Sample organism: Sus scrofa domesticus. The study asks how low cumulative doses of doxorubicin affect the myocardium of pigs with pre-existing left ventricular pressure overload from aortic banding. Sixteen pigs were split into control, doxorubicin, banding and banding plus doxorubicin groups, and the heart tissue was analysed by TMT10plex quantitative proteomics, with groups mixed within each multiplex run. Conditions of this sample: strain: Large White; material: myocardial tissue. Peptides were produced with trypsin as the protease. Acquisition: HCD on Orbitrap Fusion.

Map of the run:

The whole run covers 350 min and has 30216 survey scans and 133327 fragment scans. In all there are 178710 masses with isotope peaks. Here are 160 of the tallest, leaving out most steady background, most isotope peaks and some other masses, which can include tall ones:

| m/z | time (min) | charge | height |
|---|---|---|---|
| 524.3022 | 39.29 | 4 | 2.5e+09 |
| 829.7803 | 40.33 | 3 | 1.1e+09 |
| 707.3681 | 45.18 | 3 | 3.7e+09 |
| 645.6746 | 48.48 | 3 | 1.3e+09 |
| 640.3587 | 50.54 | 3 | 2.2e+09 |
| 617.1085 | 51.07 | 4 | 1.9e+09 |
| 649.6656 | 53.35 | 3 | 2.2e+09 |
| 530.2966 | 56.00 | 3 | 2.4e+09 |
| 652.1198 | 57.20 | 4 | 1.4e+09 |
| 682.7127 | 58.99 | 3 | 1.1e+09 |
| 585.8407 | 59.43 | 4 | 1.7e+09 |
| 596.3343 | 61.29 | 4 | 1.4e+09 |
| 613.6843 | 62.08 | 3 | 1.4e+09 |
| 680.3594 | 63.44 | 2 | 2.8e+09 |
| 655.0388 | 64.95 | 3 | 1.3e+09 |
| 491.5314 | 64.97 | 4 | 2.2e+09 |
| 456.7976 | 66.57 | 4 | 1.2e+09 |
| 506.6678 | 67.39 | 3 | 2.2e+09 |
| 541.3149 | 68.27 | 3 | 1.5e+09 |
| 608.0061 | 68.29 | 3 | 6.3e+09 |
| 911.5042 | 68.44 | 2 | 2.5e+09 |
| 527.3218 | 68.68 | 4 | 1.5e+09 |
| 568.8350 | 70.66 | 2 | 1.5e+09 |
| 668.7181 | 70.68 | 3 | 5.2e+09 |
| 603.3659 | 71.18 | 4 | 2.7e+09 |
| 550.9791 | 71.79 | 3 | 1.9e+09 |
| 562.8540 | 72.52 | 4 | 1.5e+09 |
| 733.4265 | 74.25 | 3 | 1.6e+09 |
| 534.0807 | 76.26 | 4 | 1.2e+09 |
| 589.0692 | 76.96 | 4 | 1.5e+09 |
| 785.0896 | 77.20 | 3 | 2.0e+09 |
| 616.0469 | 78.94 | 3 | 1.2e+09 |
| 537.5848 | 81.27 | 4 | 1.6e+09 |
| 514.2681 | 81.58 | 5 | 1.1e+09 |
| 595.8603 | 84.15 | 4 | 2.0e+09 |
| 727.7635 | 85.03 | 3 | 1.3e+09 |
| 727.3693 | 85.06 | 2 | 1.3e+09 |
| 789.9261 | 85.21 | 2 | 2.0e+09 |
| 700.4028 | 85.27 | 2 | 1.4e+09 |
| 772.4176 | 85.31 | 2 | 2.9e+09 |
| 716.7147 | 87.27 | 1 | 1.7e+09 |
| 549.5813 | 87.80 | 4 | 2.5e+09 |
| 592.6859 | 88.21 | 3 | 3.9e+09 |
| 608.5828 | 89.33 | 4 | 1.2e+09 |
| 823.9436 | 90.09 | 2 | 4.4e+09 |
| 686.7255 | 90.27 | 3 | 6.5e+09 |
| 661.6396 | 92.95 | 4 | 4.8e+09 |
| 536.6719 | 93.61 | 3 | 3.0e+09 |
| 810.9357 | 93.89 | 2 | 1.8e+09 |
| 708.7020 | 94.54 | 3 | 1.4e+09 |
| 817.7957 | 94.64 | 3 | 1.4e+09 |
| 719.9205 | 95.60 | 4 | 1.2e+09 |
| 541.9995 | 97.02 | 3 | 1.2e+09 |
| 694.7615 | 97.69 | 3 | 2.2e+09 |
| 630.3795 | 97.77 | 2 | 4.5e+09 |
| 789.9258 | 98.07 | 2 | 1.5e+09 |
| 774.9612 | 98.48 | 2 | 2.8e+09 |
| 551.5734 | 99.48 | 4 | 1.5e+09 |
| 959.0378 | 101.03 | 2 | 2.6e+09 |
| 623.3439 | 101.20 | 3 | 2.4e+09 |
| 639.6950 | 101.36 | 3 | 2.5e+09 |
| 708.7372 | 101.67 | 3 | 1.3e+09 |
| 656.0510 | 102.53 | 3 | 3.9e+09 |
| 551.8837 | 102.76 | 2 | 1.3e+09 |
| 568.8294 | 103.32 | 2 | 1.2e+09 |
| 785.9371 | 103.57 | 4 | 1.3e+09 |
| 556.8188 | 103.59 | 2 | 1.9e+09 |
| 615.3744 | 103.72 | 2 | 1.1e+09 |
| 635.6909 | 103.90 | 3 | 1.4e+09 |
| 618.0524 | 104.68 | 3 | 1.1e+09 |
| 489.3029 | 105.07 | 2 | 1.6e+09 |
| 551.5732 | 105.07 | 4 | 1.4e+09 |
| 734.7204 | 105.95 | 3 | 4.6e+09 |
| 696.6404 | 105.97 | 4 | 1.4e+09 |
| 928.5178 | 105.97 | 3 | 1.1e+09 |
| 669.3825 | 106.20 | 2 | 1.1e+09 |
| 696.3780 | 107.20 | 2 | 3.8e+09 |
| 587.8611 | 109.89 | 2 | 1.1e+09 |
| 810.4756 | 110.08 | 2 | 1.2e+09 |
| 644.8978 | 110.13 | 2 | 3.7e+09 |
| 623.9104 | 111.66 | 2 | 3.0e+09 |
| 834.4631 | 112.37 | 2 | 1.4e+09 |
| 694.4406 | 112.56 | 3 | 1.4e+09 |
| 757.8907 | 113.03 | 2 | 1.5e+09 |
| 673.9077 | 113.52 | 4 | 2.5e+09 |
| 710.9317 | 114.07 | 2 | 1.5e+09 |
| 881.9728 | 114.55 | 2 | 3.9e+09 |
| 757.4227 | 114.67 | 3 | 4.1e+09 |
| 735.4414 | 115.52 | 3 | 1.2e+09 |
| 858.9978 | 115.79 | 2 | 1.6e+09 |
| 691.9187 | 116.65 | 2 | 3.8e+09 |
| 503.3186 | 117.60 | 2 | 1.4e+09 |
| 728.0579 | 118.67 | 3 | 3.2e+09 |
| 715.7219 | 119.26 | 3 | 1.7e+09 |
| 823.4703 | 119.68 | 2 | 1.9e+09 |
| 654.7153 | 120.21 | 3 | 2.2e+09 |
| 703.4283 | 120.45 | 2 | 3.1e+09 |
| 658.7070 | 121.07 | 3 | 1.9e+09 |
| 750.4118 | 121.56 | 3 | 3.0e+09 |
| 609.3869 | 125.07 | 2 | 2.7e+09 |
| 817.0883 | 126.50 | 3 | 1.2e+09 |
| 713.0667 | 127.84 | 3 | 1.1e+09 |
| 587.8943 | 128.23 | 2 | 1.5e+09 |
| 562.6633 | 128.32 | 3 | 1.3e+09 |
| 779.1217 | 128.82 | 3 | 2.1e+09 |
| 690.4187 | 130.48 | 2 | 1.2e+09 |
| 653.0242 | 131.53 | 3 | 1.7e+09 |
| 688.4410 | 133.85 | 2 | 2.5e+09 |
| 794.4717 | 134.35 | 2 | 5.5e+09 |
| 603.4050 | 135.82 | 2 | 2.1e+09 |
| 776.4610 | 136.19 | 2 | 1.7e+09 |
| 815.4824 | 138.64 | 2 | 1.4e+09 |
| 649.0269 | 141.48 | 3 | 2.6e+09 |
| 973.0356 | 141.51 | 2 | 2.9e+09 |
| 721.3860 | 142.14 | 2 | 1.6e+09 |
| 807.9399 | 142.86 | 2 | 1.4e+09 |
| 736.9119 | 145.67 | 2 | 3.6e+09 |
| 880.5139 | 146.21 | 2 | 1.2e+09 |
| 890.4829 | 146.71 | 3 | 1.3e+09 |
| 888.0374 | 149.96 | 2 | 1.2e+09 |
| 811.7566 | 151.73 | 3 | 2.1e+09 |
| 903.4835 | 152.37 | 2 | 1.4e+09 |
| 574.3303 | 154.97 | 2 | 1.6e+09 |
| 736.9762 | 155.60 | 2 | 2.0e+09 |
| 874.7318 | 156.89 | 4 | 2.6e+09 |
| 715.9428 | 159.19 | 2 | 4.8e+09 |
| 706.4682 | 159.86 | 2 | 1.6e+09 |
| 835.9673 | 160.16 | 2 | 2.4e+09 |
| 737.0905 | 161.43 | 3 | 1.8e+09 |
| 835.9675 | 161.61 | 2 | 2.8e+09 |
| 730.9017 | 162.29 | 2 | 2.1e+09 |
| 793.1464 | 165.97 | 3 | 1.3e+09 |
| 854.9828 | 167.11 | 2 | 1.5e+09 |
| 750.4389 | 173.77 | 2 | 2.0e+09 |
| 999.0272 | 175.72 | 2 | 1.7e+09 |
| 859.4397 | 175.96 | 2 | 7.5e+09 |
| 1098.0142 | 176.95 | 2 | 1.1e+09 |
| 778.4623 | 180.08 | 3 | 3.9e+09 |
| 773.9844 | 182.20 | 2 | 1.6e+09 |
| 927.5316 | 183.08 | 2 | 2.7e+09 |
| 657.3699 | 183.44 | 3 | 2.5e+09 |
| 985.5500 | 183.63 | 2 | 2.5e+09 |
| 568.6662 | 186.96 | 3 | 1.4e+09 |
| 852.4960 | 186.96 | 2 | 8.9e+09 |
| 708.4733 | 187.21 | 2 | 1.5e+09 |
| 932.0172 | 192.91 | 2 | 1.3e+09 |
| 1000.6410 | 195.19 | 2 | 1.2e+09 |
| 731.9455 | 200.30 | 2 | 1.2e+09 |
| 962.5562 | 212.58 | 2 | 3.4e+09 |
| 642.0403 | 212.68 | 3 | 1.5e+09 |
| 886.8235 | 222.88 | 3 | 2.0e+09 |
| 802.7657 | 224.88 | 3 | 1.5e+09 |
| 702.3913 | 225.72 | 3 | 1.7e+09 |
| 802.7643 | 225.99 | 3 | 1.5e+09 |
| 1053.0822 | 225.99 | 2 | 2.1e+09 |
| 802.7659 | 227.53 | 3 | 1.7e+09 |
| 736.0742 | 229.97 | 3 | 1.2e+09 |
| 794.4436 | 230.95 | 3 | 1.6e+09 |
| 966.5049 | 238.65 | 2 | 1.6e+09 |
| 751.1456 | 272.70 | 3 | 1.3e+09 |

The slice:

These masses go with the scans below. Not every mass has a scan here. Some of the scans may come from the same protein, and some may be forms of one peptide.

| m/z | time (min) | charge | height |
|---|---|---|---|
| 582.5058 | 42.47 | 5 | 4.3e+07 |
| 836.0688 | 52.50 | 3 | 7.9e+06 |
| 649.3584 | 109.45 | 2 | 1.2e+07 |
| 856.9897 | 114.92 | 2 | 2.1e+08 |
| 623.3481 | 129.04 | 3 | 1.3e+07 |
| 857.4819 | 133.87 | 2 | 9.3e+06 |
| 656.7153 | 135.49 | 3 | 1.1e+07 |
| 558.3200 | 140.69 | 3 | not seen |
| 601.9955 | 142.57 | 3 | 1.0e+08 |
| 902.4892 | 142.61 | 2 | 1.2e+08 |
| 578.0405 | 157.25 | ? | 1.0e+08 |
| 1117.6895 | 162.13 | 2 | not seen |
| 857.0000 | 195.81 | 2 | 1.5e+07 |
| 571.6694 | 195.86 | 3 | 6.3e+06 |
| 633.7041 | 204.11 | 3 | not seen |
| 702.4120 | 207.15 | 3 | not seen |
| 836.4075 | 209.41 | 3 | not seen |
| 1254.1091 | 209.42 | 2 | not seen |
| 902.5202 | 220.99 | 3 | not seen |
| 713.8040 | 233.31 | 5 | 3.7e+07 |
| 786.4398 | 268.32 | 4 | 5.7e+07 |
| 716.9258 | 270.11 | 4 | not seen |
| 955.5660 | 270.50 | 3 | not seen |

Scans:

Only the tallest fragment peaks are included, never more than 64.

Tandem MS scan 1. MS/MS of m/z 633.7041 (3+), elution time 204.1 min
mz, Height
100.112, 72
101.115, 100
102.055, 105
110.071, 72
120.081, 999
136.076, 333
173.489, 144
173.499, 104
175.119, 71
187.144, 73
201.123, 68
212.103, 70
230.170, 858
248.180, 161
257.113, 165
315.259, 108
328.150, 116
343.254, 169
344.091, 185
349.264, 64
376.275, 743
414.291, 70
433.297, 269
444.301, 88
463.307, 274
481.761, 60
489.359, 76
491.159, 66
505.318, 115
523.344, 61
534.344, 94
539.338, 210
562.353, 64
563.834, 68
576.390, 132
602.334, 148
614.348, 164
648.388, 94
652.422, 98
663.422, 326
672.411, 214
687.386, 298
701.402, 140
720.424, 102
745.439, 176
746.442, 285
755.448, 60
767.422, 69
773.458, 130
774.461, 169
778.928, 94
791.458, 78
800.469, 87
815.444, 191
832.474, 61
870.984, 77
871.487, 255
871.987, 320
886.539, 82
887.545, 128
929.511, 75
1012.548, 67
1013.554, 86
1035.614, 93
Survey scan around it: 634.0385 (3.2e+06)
Top candidate: no peptide assigned

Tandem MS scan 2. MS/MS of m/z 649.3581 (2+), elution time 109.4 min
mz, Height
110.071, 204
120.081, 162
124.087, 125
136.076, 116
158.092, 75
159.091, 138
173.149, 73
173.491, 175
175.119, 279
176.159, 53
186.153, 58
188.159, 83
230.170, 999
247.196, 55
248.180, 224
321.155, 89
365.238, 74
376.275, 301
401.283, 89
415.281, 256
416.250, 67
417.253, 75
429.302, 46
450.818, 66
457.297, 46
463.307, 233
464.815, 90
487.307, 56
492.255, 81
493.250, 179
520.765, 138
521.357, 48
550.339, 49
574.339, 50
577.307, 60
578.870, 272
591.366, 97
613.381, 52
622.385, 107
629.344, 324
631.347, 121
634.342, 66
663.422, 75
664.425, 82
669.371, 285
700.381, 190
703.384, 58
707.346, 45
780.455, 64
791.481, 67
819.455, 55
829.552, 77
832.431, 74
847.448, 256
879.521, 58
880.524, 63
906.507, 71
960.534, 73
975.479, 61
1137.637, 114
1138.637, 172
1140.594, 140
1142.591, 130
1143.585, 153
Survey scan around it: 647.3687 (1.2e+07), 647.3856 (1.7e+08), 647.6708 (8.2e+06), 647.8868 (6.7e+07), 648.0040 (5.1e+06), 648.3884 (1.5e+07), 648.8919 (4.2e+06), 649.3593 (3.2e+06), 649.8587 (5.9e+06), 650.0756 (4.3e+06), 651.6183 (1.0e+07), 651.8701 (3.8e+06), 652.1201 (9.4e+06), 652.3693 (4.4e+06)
Top candidate: [TMT6plex]-GGIGDAFLYR, probability 99%
Assigned peaks: [(120.081, "F immonium"), (136.076, "Y immonium"), (158.092, "y1-NH3+"), (175.119, "y1+"), (230.170, "intact tag"), (321.155, "y2-NH3+"), (429.302, "a3+"), (457.297, "b3+"), (629.344, "b5+"), (669.371, "y5+"), (700.381, "b6+"), (819.455, "a7+"), (847.448, "b7+"), (960.534, "b8+")]

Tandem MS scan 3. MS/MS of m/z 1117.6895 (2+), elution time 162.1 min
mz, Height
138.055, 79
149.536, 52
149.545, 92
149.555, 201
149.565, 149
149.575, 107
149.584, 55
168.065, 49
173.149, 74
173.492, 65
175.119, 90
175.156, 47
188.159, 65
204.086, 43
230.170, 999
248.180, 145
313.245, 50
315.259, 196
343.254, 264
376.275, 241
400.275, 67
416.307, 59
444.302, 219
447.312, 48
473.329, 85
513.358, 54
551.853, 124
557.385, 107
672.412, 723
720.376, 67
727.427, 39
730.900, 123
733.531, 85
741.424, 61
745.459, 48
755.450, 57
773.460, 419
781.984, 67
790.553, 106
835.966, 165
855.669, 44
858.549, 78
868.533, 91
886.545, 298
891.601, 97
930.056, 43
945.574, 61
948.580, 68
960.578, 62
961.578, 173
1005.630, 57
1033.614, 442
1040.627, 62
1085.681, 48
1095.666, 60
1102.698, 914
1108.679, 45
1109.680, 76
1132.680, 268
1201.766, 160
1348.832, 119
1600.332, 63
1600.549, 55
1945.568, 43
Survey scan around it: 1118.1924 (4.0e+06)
Top candidate: [TMT6plex]-LTLDTIFVPNTGK[TMT6plex]K[TMT6plex], probability 99%
Assigned peaks: [(230.170, "intact tag"), (315.259, "a1+"), (343.254, "b1+"), (376.275, "y1+"), (416.307, "a2+"), (444.302, "b2+"), (557.385, "b3+"), (672.412, "b4+"), (727.427, "int(PNTGK[TMT6plex])"), (733.531, "y2+"), (755.450, "b5-H2O+"), (773.460, "b5+"), (781.984, "y10++"), (790.553, "y3+"), (858.549, "a6+"), (868.533, "b6-H2O+"), (886.545, "b6+"), (891.601, "y4+"), (930.056, "b13++"), (1033.614, "b7+"), (1085.681, "y6-NH3+"), (1102.698, "y6+"), (1108.679, "parent-H2O++"), (1132.680, "b8+"), (1201.766, "y7+"), (1348.832, "y8+")]

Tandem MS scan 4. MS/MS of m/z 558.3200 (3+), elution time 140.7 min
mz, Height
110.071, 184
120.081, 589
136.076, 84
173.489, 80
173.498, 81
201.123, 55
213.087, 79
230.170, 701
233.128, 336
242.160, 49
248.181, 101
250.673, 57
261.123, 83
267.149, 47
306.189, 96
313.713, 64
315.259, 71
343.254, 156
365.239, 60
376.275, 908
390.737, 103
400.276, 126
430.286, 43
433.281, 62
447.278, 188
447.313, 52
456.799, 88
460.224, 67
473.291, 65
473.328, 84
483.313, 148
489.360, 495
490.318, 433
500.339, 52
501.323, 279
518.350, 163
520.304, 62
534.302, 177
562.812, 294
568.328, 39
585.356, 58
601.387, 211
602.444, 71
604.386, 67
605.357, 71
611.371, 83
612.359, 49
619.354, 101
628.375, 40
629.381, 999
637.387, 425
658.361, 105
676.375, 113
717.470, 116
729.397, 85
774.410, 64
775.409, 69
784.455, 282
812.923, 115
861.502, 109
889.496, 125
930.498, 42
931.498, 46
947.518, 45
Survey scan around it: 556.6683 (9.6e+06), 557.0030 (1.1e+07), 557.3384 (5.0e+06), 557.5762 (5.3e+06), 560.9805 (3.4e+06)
Top candidate: [TMT6plex]-LGTQPYFFNK[TMT6plex], probability 99%
Assigned peaks: [(120.081, "F immonium"), (136.076, "Y immonium"), (230.170, "intact tag"), (233.128, "int(PY-CO)"), (261.123, "int(PY)"), (315.259, "a1+"), (343.254, "b1+"), (376.275, "y1+"), (400.276, "b2+"), (473.291, "y2-NH3+"), (473.328, "a3+"), (483.313, "b3-H2O+"), (490.318, "y2+"), (501.323, "b3+"), (601.387, "a4+"), (611.371, "b4-H2O+"), (612.359, "b4-NH3+"), (629.381, "b4+"), (637.387, "y3+"), (784.455, "y4+"), (861.502, "a6+"), (889.496, "b6+"), (930.498, "y5-NH3+"), (931.498, "y5-NH3+ 13C"), (947.518, "y5+")]

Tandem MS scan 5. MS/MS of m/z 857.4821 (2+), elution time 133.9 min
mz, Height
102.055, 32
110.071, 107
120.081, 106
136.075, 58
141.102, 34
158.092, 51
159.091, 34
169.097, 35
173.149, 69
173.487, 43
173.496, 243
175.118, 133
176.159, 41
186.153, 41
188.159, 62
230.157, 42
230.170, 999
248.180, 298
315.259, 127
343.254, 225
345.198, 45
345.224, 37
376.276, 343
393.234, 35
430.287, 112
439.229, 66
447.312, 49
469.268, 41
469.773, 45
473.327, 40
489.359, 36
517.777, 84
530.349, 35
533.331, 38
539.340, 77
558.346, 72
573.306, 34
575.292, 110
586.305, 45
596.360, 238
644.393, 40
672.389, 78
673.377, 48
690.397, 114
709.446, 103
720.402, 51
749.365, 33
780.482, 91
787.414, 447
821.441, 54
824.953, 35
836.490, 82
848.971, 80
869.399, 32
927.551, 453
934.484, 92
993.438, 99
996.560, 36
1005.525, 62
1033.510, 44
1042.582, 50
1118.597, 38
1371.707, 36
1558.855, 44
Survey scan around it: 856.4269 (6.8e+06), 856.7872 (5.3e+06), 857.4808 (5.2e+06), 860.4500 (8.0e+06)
Top candidate: [TMT6plex]-LSQNN[Deamidated]FALGYK[TMT6plex], probability 99%
Assigned peaks: [(120.081, "F immonium"), (136.075, "Y immonium"), (230.170, "intact tag"), (315.259, "a1+"), (343.254, "b1+"), (376.276, "y1+"), (430.287, "b2+"), (530.349, "a3+"), (539.340, "y2+"), (558.346, "b3+"), (596.360, "y3+"), (644.393, "a4+"), (672.389, "b4+"), (709.446, "y4+"), (780.482, "y5+"), (787.414, "b5+"), (848.971, "parent-NH3++"), (927.551, "y6+"), (934.484, "b6+"), (1005.525, "b7+"), (1042.582, "y7+"), (1118.597, "b8+"), (1371.707, "y10+")]

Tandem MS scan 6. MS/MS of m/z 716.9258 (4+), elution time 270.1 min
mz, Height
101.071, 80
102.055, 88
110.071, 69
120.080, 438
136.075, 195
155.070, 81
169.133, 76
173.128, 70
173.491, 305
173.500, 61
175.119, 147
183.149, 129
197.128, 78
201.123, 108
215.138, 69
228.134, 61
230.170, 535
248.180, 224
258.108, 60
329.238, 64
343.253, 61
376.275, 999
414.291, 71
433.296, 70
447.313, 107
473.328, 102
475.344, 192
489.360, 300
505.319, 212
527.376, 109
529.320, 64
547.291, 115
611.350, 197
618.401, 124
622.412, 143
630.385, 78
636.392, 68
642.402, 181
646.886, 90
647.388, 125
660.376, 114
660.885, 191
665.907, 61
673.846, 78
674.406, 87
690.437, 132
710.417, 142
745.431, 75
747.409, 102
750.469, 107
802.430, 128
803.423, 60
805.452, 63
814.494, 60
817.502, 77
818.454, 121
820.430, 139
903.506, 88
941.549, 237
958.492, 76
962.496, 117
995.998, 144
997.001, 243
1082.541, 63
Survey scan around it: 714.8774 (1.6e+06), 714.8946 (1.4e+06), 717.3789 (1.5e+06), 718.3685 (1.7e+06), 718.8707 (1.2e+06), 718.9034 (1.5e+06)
Top candidate: [TMT6plex]-VPFIHVGNQVVSELGPIVQFVK[TMT6plex], probability 90%
Assigned peaks: [(101.071, "Q immonium"), (102.055, "E immonium"), (110.071, "H immonium"), (120.080, "F immonium"), (230.170, "intact tag"), (329.238, "b1+"), (376.275, "y1+"), (475.344, "y2+"), (611.350, "b9++"), (622.412, "y3+"), (660.885, "b10++"), (710.417, "b11++"), (750.469, "y4+"), (818.454, "b13++"), (903.506, "b15++")]

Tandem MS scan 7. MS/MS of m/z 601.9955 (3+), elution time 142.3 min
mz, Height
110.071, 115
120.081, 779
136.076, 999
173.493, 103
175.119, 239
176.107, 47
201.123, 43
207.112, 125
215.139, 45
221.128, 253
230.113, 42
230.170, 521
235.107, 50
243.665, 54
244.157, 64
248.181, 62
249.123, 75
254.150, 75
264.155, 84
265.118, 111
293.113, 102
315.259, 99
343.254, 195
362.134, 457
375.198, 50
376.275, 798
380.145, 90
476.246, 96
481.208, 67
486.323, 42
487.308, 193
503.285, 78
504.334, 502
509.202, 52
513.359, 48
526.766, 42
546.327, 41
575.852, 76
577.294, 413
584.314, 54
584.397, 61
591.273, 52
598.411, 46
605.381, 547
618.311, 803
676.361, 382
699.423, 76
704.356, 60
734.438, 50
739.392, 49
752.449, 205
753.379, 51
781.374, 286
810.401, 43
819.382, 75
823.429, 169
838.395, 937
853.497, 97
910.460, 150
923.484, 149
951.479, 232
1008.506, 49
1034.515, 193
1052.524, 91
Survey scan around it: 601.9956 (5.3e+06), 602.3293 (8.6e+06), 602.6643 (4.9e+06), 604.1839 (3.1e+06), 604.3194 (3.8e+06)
Top candidate: [TMT6plex]-IC[Carbamidomethyl]DYGLTFTQK[TMT6plex], probability 99%
Assigned peaks: [(120.081, "F immonium"), (136.076, "Y immonium"), (215.139, "int(LT)"), (221.128, "int(TF-CO)"), (230.113, "int(TQ)"), (230.170, "intact tag"), (244.157, "y2-NH3++"), (249.123, "int(TF)"), (315.259, "a1+"), (343.254, "b1+"), (376.275, "y1+"), (486.323, "y2-H2O+"), (487.308, "y2-NH3+"), (503.285, "b2+"), (504.334, "y2+"), (605.381, "y3+"), (618.311, "b3+"), (734.438, "y4-H2O+"), (752.449, "y4+"), (753.379, "a4+"), (781.374, "b4+"), (810.401, "a5+"), (838.395, "b5+"), (853.497, "y5+"), (923.484, "a6+"), (951.479, "b6+"), (1034.515, "b7-H2O+"), (1052.524, "b7+")]

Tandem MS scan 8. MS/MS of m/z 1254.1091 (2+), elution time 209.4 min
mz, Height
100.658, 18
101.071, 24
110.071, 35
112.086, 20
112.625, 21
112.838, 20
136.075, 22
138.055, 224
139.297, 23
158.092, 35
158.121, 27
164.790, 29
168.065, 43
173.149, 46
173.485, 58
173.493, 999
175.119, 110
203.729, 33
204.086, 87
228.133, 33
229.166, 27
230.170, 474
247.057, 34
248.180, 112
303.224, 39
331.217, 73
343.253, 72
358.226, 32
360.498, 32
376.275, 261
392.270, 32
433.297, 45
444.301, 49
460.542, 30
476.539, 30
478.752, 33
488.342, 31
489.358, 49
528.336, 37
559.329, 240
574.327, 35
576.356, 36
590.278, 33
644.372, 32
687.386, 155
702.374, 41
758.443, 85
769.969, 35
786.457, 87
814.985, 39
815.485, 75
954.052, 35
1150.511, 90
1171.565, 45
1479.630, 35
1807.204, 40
Top candidate: [TMT6plex]-TLDQVLEDVDQC[Carbamidomethyl]C[Carbamidomethyl]QALSQR, probability 99%
Assigned peaks: [(101.071, "Q immonium"), (112.086, "R-NH3 immonium"), (158.092, "y1-NH3+"), (175.119, "y1+"), (230.170, "intact tag"), (303.224, "a1+"), (331.217, "b1+"), (444.301, "b2+"), (559.329, "b3+"), (574.327, "y5+"), (687.386, "b4+"), (786.457, "b5+"), (1150.511, "y9+"), (1479.630, "y12+")]

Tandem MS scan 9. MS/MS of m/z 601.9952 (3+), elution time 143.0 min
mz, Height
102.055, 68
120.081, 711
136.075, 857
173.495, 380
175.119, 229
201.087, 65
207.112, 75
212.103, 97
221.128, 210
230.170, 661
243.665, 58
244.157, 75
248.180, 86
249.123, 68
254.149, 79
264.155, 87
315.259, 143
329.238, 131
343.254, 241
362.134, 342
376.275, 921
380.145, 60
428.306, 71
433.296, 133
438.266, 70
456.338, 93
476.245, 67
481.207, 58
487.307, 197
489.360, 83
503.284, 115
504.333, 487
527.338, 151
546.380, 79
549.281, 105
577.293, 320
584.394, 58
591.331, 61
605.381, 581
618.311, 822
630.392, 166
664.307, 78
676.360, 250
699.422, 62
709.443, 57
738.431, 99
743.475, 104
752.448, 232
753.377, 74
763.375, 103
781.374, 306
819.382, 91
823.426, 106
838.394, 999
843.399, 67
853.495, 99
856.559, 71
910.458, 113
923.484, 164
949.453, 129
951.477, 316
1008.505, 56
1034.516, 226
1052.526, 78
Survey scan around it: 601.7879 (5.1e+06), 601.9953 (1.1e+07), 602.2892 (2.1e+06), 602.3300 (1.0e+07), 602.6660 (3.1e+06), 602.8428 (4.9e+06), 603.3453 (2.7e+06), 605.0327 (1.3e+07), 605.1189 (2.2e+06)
The same precursor as scan 7. The peaks in common include scan 7's b5+, b6+, b7+, y1+, y2+, y3+, y4+ and y5+.
Top candidate: [TMT6plex]-IC[Carbamidomethyl]DYGLTFTQK[TMT6plex], probability 99%
Assigned peaks: [(120.081, "F immonium"), (136.075, "Y immonium"), (221.128, "int(TF-CO)"), (230.170, "intact tag"), (244.157, "y2-NH3++"), (249.123, "int(TF)"), (315.259, "a1+"), (343.254, "b1+"), (376.275, "y1+"), (487.307, "y2-NH3+"), (503.284, "b2+"), (504.333, "y2+"), (605.381, "y3+"), (618.311, "b3+"), (752.448, "y4+"), (753.377, "a4+"), (781.374, "b4+"), (838.394, "b5+"), (853.495, "y5+"), (923.484, "a6+"), (951.477, "b6+"), (1034.516, "b7-H2O+"), (1052.526, "b7+")]

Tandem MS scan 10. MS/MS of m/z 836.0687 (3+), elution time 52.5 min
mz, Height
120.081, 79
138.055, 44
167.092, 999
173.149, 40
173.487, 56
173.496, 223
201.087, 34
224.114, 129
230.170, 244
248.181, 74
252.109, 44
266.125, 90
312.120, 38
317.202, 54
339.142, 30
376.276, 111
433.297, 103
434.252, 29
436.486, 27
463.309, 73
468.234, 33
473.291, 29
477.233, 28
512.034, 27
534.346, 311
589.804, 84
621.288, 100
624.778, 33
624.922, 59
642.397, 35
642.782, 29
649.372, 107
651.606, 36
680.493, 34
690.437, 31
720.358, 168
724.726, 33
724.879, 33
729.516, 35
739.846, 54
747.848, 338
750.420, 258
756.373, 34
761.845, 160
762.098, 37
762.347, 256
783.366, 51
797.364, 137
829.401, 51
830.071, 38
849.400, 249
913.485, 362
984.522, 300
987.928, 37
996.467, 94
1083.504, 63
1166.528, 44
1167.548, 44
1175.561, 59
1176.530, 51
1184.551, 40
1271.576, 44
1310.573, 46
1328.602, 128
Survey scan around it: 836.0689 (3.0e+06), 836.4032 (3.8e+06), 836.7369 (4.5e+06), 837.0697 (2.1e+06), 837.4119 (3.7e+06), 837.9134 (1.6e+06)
Top candidate: [TMT6plex]-SC[Carbamidomethyl]SGVEFSTSGH[Carbamidomethyl]AYTDTGK[TMT6plex], probability 90%
Assigned peaks: [(120.081, "F immonium"), (224.114, "int(GH[Carbamidomethyl]-CO)"), (230.170, "intact tag"), (252.109, "int(GH[Carbamidomethyl])"), (266.125, "int(H[Carbamidomethyl]A)"), (317.202, "b1+"), (339.142, "int(SGH[Carbamidomethyl])"), (376.276, "y1+"), (433.297, "y2+"), (477.233, "b2+"), (534.346, "y3+"), (589.804, "y8++"), (621.288, "b4+"), (649.372, "y4+"), (720.358, "b5+"), (750.420, "y5+"), (761.845, "b12++"), (762.347, "b12++ 13C"), (797.364, "b13++"), (829.401, "y13++"), (830.071, "parent-H2O+++"), (849.400, "b6+"), (913.485, "y6+"), (984.522, "y7+"), (996.467, "b7+"), (1083.504, "b8+"), (1166.528, "b9-H2O+"), (1184.551, "b9+"), (1271.576, "b10+"), (1328.602, "b11+")]

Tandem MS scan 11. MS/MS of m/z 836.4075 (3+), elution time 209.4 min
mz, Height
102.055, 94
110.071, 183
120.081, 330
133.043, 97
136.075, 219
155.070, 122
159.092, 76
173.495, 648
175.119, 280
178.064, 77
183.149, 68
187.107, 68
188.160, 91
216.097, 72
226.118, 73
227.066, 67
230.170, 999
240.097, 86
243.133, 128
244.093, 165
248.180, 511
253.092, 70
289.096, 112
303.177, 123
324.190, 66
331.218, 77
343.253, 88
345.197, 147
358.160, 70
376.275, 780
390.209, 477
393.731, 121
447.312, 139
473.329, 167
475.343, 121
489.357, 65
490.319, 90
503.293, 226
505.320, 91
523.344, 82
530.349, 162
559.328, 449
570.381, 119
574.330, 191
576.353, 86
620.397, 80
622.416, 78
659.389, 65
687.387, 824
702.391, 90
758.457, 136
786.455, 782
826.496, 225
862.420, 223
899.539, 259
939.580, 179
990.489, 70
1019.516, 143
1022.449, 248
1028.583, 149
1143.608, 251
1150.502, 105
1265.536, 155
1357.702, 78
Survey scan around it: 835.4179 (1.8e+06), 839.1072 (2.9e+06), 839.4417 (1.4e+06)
The same neutral mass as scan 8, at another charge and at about the same time. The peaks in common include scan 8's b1+, b3+, b4+, b5+, y1+, y5+ and y9+.
Top candidate: [TMT6plex]-TLDQVLEDVDQC[Carbamidomethyl]C[Carbamidomethyl]QALSQR, probability 99%
Assigned peaks: [(102.055, "E immonium"), (133.043, "C(cam) immonium"), (175.119, "y1+"), (230.170, "intact tag"), (303.177, "y2+"), (331.218, "b1+"), (358.160, "int(LED)"), (390.209, "y3+"), (503.293, "y4+"), (559.328, "b3+"), (574.330, "y5+"), (659.389, "a4+"), (687.387, "b4+"), (702.391, "y6+"), (758.457, "a5+"), (786.455, "b5+"), (862.420, "y7+"), (899.539, "b6+"), (1022.449, "y8+"), (1028.583, "b7+"), (1143.608, "b8+"), (1150.502, "y9+"), (1265.536, "y10+"), (1357.702, "b10+")]

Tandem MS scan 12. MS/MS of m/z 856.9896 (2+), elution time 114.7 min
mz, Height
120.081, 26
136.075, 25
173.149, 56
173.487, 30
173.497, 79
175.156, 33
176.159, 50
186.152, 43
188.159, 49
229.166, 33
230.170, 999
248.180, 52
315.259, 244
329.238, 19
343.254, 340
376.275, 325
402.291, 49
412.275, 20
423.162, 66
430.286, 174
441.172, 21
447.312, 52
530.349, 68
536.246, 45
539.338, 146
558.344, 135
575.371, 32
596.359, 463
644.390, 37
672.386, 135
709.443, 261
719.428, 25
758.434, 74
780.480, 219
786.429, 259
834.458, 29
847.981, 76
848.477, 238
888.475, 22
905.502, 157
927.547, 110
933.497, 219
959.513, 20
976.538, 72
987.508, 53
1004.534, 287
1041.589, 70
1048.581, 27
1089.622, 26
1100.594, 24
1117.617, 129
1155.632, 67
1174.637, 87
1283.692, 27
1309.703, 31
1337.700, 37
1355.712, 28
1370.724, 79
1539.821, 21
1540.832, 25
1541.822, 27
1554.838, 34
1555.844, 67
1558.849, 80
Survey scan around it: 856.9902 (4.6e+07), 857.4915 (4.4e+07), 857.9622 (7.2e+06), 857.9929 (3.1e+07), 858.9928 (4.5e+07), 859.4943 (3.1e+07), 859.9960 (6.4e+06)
Relative to scan 5, this peptide measures about 0.98 Da lighter. Recurring here: that scan's b3+, b4+, y1+, y2+, y3+, y4+, y5+ and y6+. Moved by the same mass: scan 5's b5+ to 786.429, b6+ to 933.497, b7+ to 1004.534, b8+ to 1117.617, y7+ to 1041.589.
Top candidate: [TMT6plex]-LSQNNFALGYK[TMT6plex], probability 99%
Assigned peaks: [(120.081, "F immonium"), (136.075, "Y immonium"), (230.170, "intact tag"), (315.259, "a1+"), (343.254, "b1+"), (376.275, "y1+"), (402.291, "a2+"), (412.275, "b2-H2O+"), (430.286, "b2+"), (530.349, "a3+"), (539.338, "y2+"), (558.344, "b3+"), (596.359, "y3+"), (644.390, "a4+"), (672.386, "b4+"), (709.443, "y4+"), (758.434, "a5+"), (780.480, "y5+"), (786.429, "b5+"), (847.981, "parent-H2O++"), (848.477, "parent-NH3++"), (905.502, "a6+"), (927.547, "y6+"), (933.497, "b6+"), (976.538, "a7+"), (987.508, "b7-NH3+"), (1004.534, "b7+"), (1041.589, "y7+"), (1089.622, "a8+"), (1100.594, "b8-NH3+"), (1117.617, "b8+"), (1155.632, "y8+"), (1174.637, "b9+"), (1283.692, "y9+"), (1309.703, "a10+"), (1337.700, "b10+"), (1370.724, "y10+")]

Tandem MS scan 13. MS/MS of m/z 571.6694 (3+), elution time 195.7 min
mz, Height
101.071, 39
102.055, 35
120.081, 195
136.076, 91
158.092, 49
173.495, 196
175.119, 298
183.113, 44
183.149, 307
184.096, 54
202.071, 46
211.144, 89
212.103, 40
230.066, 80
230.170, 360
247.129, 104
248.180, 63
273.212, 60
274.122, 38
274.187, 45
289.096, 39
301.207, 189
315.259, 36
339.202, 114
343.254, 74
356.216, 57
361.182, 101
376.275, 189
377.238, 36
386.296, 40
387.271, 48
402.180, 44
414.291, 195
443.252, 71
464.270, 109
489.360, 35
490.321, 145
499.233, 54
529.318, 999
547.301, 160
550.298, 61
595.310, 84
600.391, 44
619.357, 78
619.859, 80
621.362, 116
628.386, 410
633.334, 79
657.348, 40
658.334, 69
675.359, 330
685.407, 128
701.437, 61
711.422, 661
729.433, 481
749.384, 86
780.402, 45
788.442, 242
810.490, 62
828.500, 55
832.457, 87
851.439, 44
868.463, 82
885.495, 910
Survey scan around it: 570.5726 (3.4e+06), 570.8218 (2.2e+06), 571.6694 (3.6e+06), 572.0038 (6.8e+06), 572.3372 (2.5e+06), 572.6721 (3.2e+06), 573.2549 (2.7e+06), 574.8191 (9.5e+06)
Top candidate: [TMT6plex]-AIDVTVPLQC[Carbamidomethyl]LVR, probability 99%
Assigned peaks: [(101.071, "Q immonium"), (158.092, "y1-NH3+"), (175.119, "y1+"), (183.149, "int(PL-CO)"), (211.144, "int(PL)"), (230.170, "intact tag"), (273.212, "a1+"), (274.122, "int(C[Carbamidomethyl]L)"), (274.187, "y2+"), (289.096, "int(QC[Carbamidomethyl])"), (301.207, "b1+"), (339.202, "int(PLQ)"), (386.296, "a2+"), (387.271, "y3+"), (402.180, "int(LQC[Carbamidomethyl])"), (414.291, "b2+"), (443.252, "y7++"), (499.233, "int(PLQC[Carbamidomethyl])"), (529.318, "b3+"), (547.301, "y4+"), (600.391, "a4+"), (628.386, "b4+"), (658.334, "y5-NH3+"), (675.359, "y5+"), (701.437, "a5+"), (711.422, "b5-H2O+"), (729.433, "b5+"), (788.442, "y6+"), (810.490, "b6-H2O+"), (828.500, "b6+"), (868.463, "y7-NH3+"), (885.495, "y7+")]

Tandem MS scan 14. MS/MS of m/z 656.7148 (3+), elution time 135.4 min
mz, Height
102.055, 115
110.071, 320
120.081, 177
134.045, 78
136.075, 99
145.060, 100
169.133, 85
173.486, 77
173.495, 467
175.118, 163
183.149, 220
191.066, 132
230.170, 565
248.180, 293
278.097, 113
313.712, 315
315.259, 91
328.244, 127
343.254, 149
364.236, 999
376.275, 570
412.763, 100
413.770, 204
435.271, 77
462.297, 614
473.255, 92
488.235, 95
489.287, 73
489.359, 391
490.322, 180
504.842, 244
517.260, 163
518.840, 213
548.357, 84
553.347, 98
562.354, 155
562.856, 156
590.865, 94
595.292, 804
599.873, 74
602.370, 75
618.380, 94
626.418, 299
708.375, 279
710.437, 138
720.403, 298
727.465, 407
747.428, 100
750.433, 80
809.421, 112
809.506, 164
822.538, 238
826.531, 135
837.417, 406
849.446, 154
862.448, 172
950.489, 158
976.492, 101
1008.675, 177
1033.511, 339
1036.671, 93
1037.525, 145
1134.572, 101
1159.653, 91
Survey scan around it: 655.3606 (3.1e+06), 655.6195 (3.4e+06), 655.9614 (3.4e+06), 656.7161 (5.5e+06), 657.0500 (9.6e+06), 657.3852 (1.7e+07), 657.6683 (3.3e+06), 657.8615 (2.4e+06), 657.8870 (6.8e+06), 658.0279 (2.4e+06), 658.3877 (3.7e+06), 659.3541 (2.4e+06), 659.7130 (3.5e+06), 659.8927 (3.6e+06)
Top candidate: [TMT6plex]-LFQEDNGIPVHLK[TMT6plex], probability 99%
Assigned peaks: [(102.055, "E immonium"), (110.071, "H immonium"), (120.081, "F immonium"), (230.170, "intact tag"), (313.712, "y3++"), (315.259, "a1+"), (343.254, "b1+"), (376.275, "y1+"), (489.359, "y2+"), (490.322, "b2+"), (618.380, "b3+"), (626.418, "y3+"), (747.428, "b4+"), (822.538, "y5+"), (862.448, "b5+"), (976.492, "b6+"), (1033.511, "b7+")]

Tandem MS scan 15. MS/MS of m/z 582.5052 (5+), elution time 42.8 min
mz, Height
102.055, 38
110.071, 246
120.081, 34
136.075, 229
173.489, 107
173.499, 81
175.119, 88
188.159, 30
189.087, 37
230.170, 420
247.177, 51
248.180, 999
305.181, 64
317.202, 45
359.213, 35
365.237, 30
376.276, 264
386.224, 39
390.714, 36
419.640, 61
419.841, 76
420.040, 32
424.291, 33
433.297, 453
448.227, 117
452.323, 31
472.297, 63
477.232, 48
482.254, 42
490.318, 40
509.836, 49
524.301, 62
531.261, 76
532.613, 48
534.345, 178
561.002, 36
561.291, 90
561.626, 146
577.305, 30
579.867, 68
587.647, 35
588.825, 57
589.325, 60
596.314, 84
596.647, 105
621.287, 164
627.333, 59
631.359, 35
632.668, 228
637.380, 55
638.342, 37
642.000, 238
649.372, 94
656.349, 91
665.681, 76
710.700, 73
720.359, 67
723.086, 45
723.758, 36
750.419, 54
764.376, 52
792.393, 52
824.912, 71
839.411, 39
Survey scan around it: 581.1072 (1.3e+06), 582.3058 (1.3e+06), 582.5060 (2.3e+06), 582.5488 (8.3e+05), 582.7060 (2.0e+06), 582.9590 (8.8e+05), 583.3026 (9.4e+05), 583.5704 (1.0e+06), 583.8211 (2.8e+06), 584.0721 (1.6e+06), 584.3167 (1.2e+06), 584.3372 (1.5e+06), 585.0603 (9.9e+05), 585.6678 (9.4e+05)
Top candidate: [TMT6plex]-TK[TMT6plex]SC[Carbamidomethyl]SGVEFSTSGHAYTDTGK[TMT6plex] picked at isotope +1, probability 90%
Assigned peaks: [(102.055, "E immonium"), (110.071, "H immonium"), (120.081, "F immonium"), (136.075, "Y immonium"), (230.170, "intact tag"), (376.276, "y1+"), (433.297, "y2+"), (534.345, "y3+"), (561.291, "y8++"), (631.359, "y4-H2O+"), (649.372, "y4+"), (750.419, "y5+")]

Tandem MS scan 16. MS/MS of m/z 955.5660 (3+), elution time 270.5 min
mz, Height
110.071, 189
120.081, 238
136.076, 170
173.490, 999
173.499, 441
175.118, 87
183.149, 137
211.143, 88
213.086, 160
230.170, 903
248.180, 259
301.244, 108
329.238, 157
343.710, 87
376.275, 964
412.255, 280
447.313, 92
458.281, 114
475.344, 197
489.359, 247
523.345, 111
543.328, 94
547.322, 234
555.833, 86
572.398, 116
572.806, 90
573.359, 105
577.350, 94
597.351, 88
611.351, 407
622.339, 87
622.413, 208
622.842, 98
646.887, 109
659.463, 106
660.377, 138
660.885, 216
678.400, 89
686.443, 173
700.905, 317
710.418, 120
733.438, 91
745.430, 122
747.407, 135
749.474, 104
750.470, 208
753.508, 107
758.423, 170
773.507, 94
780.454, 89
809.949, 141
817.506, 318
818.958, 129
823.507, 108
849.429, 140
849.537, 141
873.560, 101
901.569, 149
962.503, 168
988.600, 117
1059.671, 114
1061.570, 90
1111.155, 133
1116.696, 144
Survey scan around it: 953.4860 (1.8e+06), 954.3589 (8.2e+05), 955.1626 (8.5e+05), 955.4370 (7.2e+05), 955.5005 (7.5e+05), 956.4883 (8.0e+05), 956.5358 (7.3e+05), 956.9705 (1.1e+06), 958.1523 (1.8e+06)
The same neutral mass as scan 6, in a different charge state and at about the same time. The peaks in common include scan 6's b1+, b9++, b10++, b11++, y1+, y2+, y3+ and y4+.
Top candidate: [TMT6plex]-VPFIHVGNQVVSELGPIVQFVK[TMT6plex], probability 99%
Assigned peaks: [(110.071, "H immonium"), (120.081, "F immonium"), (230.170, "intact tag"), (301.244, "a1+"), (329.238, "b1+"), (376.275, "y1+"), (412.255, "b5++"), (475.344, "y2+"), (547.322, "b8++"), (573.359, "b3+"), (611.351, "b9++"), (622.413, "y3+"), (660.885, "b10++"), (686.443, "b4+"), (710.418, "b11++"), (733.438, "y4-NH3+"), (750.470, "y4+"), (809.949, "b13-NH3++"), (823.507, "b5+"), (849.537, "y5+"), (1059.671, "y7+"), (1116.696, "y8+")]
Probable co-eluting peptide: [TMT6plex]-TSELSSQVTVVAEQLQSTIM[Oxidation]LK[TMT6plex] (3+, m/z 956.20): y2+ 489.359, b4+ 660.377, b5+ 747.407, y4+ 749.474, b7+ 962.503, b8+ 1061.570

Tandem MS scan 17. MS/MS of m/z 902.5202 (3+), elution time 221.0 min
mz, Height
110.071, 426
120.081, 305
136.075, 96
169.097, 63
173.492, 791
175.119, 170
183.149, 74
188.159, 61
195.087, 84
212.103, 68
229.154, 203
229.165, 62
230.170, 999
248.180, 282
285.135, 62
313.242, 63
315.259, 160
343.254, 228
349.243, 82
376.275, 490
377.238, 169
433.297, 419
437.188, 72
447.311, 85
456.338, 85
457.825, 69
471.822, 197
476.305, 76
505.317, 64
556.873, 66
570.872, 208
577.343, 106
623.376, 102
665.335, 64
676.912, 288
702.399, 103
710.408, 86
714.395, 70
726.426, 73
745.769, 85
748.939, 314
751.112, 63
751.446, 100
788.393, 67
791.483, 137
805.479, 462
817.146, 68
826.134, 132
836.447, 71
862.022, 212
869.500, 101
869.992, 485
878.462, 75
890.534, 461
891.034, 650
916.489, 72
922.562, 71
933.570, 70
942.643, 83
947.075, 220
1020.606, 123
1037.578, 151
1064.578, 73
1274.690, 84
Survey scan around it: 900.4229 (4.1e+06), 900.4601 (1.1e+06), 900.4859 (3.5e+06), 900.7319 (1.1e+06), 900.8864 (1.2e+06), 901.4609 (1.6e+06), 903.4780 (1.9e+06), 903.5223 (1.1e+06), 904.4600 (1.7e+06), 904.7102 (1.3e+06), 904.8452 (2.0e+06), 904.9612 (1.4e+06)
Top candidate: not identified

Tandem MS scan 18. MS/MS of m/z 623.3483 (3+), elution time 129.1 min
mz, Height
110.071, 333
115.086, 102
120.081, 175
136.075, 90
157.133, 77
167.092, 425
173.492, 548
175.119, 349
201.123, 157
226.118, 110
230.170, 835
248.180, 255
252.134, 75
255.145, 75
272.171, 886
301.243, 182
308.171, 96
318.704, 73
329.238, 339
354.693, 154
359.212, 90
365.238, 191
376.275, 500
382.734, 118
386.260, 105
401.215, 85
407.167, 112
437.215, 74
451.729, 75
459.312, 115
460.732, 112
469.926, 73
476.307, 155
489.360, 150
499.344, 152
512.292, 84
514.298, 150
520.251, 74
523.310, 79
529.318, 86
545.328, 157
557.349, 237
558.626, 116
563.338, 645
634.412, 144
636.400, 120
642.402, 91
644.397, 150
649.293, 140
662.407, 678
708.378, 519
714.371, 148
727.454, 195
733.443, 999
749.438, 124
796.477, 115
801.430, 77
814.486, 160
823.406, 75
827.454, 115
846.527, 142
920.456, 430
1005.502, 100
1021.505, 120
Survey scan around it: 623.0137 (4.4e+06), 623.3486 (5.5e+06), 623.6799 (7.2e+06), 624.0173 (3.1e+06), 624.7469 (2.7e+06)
Top candidate: [TMT6plex]-GVLHQVMALDSEALR, probability 90%
Assigned peaks: [(110.071, "H immonium"), (175.119, "y1+"), (230.170, "intact tag"), (318.704, "b4++"), (382.734, "b5++"), (386.260, "b2+"), (499.344, "b3+"), (636.400, "b4+"), (1005.502, "y9+")]

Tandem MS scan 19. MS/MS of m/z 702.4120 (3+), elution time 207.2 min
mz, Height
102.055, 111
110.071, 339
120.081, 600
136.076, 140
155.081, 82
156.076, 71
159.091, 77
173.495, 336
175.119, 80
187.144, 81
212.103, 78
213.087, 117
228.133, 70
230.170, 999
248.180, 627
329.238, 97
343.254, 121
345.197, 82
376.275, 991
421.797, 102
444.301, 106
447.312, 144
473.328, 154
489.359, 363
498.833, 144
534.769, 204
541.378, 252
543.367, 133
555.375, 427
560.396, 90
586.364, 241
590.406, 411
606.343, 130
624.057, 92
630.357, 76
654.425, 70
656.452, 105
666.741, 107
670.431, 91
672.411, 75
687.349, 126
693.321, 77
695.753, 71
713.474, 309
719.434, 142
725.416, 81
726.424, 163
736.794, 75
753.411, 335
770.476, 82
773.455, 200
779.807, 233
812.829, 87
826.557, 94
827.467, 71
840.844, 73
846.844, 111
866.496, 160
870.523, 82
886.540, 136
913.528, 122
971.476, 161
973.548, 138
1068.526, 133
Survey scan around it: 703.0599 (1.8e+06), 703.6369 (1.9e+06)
Relative to scan 3, this peptide measures about 129.15 Da lighter. Shared peaks include scan 3's b1+, b2+, b4+, b5+, b6+ and y1+. Moved by the same mass: that scan's y6+ to 973.548.
Top candidate: [TMT6plex]-LTLDTIFVPNTGK[Succinyl]K[TMT6plex], probability 60%
Assigned peaks: [(120.081, "F immonium"), (230.170, "intact tag"), (343.254, "b1+"), (376.275, "y1+"), (444.301, "b2+"), (672.411, "b4+"), (773.455, "b5+"), (886.540, "b6+"), (973.548, "y6+")]

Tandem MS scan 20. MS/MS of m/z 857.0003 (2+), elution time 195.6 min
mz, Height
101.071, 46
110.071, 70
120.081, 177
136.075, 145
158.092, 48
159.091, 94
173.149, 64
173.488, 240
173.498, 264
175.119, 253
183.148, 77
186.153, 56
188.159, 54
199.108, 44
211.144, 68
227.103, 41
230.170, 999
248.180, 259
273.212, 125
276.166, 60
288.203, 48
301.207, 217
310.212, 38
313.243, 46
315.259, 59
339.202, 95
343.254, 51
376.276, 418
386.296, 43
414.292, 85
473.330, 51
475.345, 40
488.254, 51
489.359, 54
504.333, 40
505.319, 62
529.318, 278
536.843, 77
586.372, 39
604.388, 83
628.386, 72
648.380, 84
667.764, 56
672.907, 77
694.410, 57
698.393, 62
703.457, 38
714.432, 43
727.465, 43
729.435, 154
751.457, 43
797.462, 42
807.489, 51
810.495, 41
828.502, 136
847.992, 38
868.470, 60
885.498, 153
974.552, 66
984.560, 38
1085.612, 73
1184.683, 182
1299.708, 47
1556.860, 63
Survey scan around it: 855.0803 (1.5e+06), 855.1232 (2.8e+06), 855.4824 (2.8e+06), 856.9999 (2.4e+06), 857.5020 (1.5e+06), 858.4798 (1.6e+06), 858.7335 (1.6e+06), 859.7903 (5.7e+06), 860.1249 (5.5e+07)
The same neutral mass as scan 13, in a different charge state and at about the same time. Recurring here: scan 13's b1+, b2+, b3+, b4+, b5+, b6+, y1+ and y7+.
Top candidate: [TMT6plex]-AIDVTVPLQC[Carbamidomethyl]LVR, probability 99%
Assigned peaks: [(101.071, "Q immonium"), (158.092, "y1-NH3+"), (175.119, "y1+"), (230.170, "intact tag"), (273.212, "a1+"), (301.207, "b1+"), (310.212, "int(VPL)"), (339.202, "int(PLQ)"), (386.296, "a2+"), (414.292, "b2+"), (529.318, "b3+"), (628.386, "b4+"), (698.393, "y12-NH3++"), (729.435, "b5+"), (810.495, "b6-H2O+"), (828.502, "b6+"), (847.992, "parent-H2O++"), (868.470, "y7-NH3+"), (885.498, "y7+"), (984.560, "y8+"), (1085.612, "y9+"), (1184.683, "y10+"), (1299.708, "y11+")]

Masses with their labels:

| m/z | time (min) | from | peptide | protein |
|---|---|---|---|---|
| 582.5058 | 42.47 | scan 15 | [TMT6plex]-TK[TMT6plex]SC[Carbamidomethyl]SGVEFSTSGHAYTDTGK[TMT6plex] picked at isotope +1 | VDAC3 |
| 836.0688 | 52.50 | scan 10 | [TMT6plex]-SC[Carbamidomethyl]SGVEFSTSGH[Carbamidomethyl]AYTDTGK[TMT6plex] | VDAC3 |
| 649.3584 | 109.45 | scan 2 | [TMT6plex]-GGIGDAFLYR | COX7A2 |
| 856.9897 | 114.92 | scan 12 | [TMT6plex]-LSQNNFALGYK[TMT6plex] | VDAC3 |
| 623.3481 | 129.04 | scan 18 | [TMT6plex]-GVLHQVMALDSEALR | DnaJ homolog subfamily C member 11 (A0A480KF92) |
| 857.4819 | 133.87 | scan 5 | [TMT6plex]-LSQNN[Deamidated]FALGYK[TMT6plex] | VDAC3 |
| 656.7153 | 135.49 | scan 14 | [TMT6plex]-LFQEDNGIPVHLK[TMT6plex] | COX7A2 |
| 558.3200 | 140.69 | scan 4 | [TMT6plex]-LGTQPYFFNK[TMT6plex] | MTX2 |
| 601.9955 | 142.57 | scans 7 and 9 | [TMT6plex]-IC[Carbamidomethyl]DYGLTFTQK[TMT6plex] | a variant or close relative of VDAC3 |
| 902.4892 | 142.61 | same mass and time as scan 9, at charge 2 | [TMT6plex]-IC[Carbamidomethyl]DYGLTFTQK[TMT6plex] | a variant or close relative of VDAC3 |
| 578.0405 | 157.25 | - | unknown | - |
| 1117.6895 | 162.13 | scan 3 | [TMT6plex]-LTLDTIFVPNTGK[TMT6plex]K[TMT6plex] | VDAC3 |
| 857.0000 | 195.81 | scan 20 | [TMT6plex]-AIDVTVPLQC[Carbamidomethyl]LVR | DnaJ homolog subfamily C member 11 (A0A480KF92) |
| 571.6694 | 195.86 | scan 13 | [TMT6plex]-AIDVTVPLQC[Carbamidomethyl]LVR | DnaJ homolog subfamily C member 11 (A0A480KF92) |
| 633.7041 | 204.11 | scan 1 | unknown | - |
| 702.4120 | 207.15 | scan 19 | [TMT6plex]-LTLDTIFVPNTGK[Succinyl]K[TMT6plex] (uncertain) | VDAC3, if the peptide is right |
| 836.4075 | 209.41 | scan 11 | [TMT6plex]-TLDQVLEDVDQC[Carbamidomethyl]C[Carbamidomethyl]QALSQR | MTX2 |
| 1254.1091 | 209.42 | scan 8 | [TMT6plex]-TLDQVLEDVDQC[Carbamidomethyl]C[Carbamidomethyl]QALSQR | MTX2 |
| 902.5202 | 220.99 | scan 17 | unknown | - |
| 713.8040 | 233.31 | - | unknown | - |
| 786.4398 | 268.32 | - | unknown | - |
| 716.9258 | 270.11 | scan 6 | [TMT6plex]-VPFIHVGNQVVSELGPIVQFVK[TMT6plex] | MTX2 |
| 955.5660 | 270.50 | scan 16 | [TMT6plex]-VPFIHVGNQVVSELGPIVQFVK[TMT6plex] | MTX2 |

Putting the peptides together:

- Scans 2 and 14: 2 peptides of Cytochrome c oxidase subunit 7A2, mitochondrial (COX7A2, A0A8D0J6Y5). These scans cover residues 66-88 of its 115 residues.
- Scans 3, 5, 7, 9, 10, 12 and 15: 5 peptides of Non-selective voltage-gated ion channel VDAC3 (VDAC3, Q29380) or of its close relatives. Scan 19 may belong here too.
- Scans 4, 6, 8, 11 and 16: 3 peptides of Metaxin-2 (MTX2, Q2L969). These scans cover residues 72-93 and 178-206 of its 267 residues.
- Scans 13, 18 and 20: 2 peptides of DnaJ homolog subfamily C member 11 (A0A480KF92). These scans cover residues 483-495 and 531-545 of its 557 residues.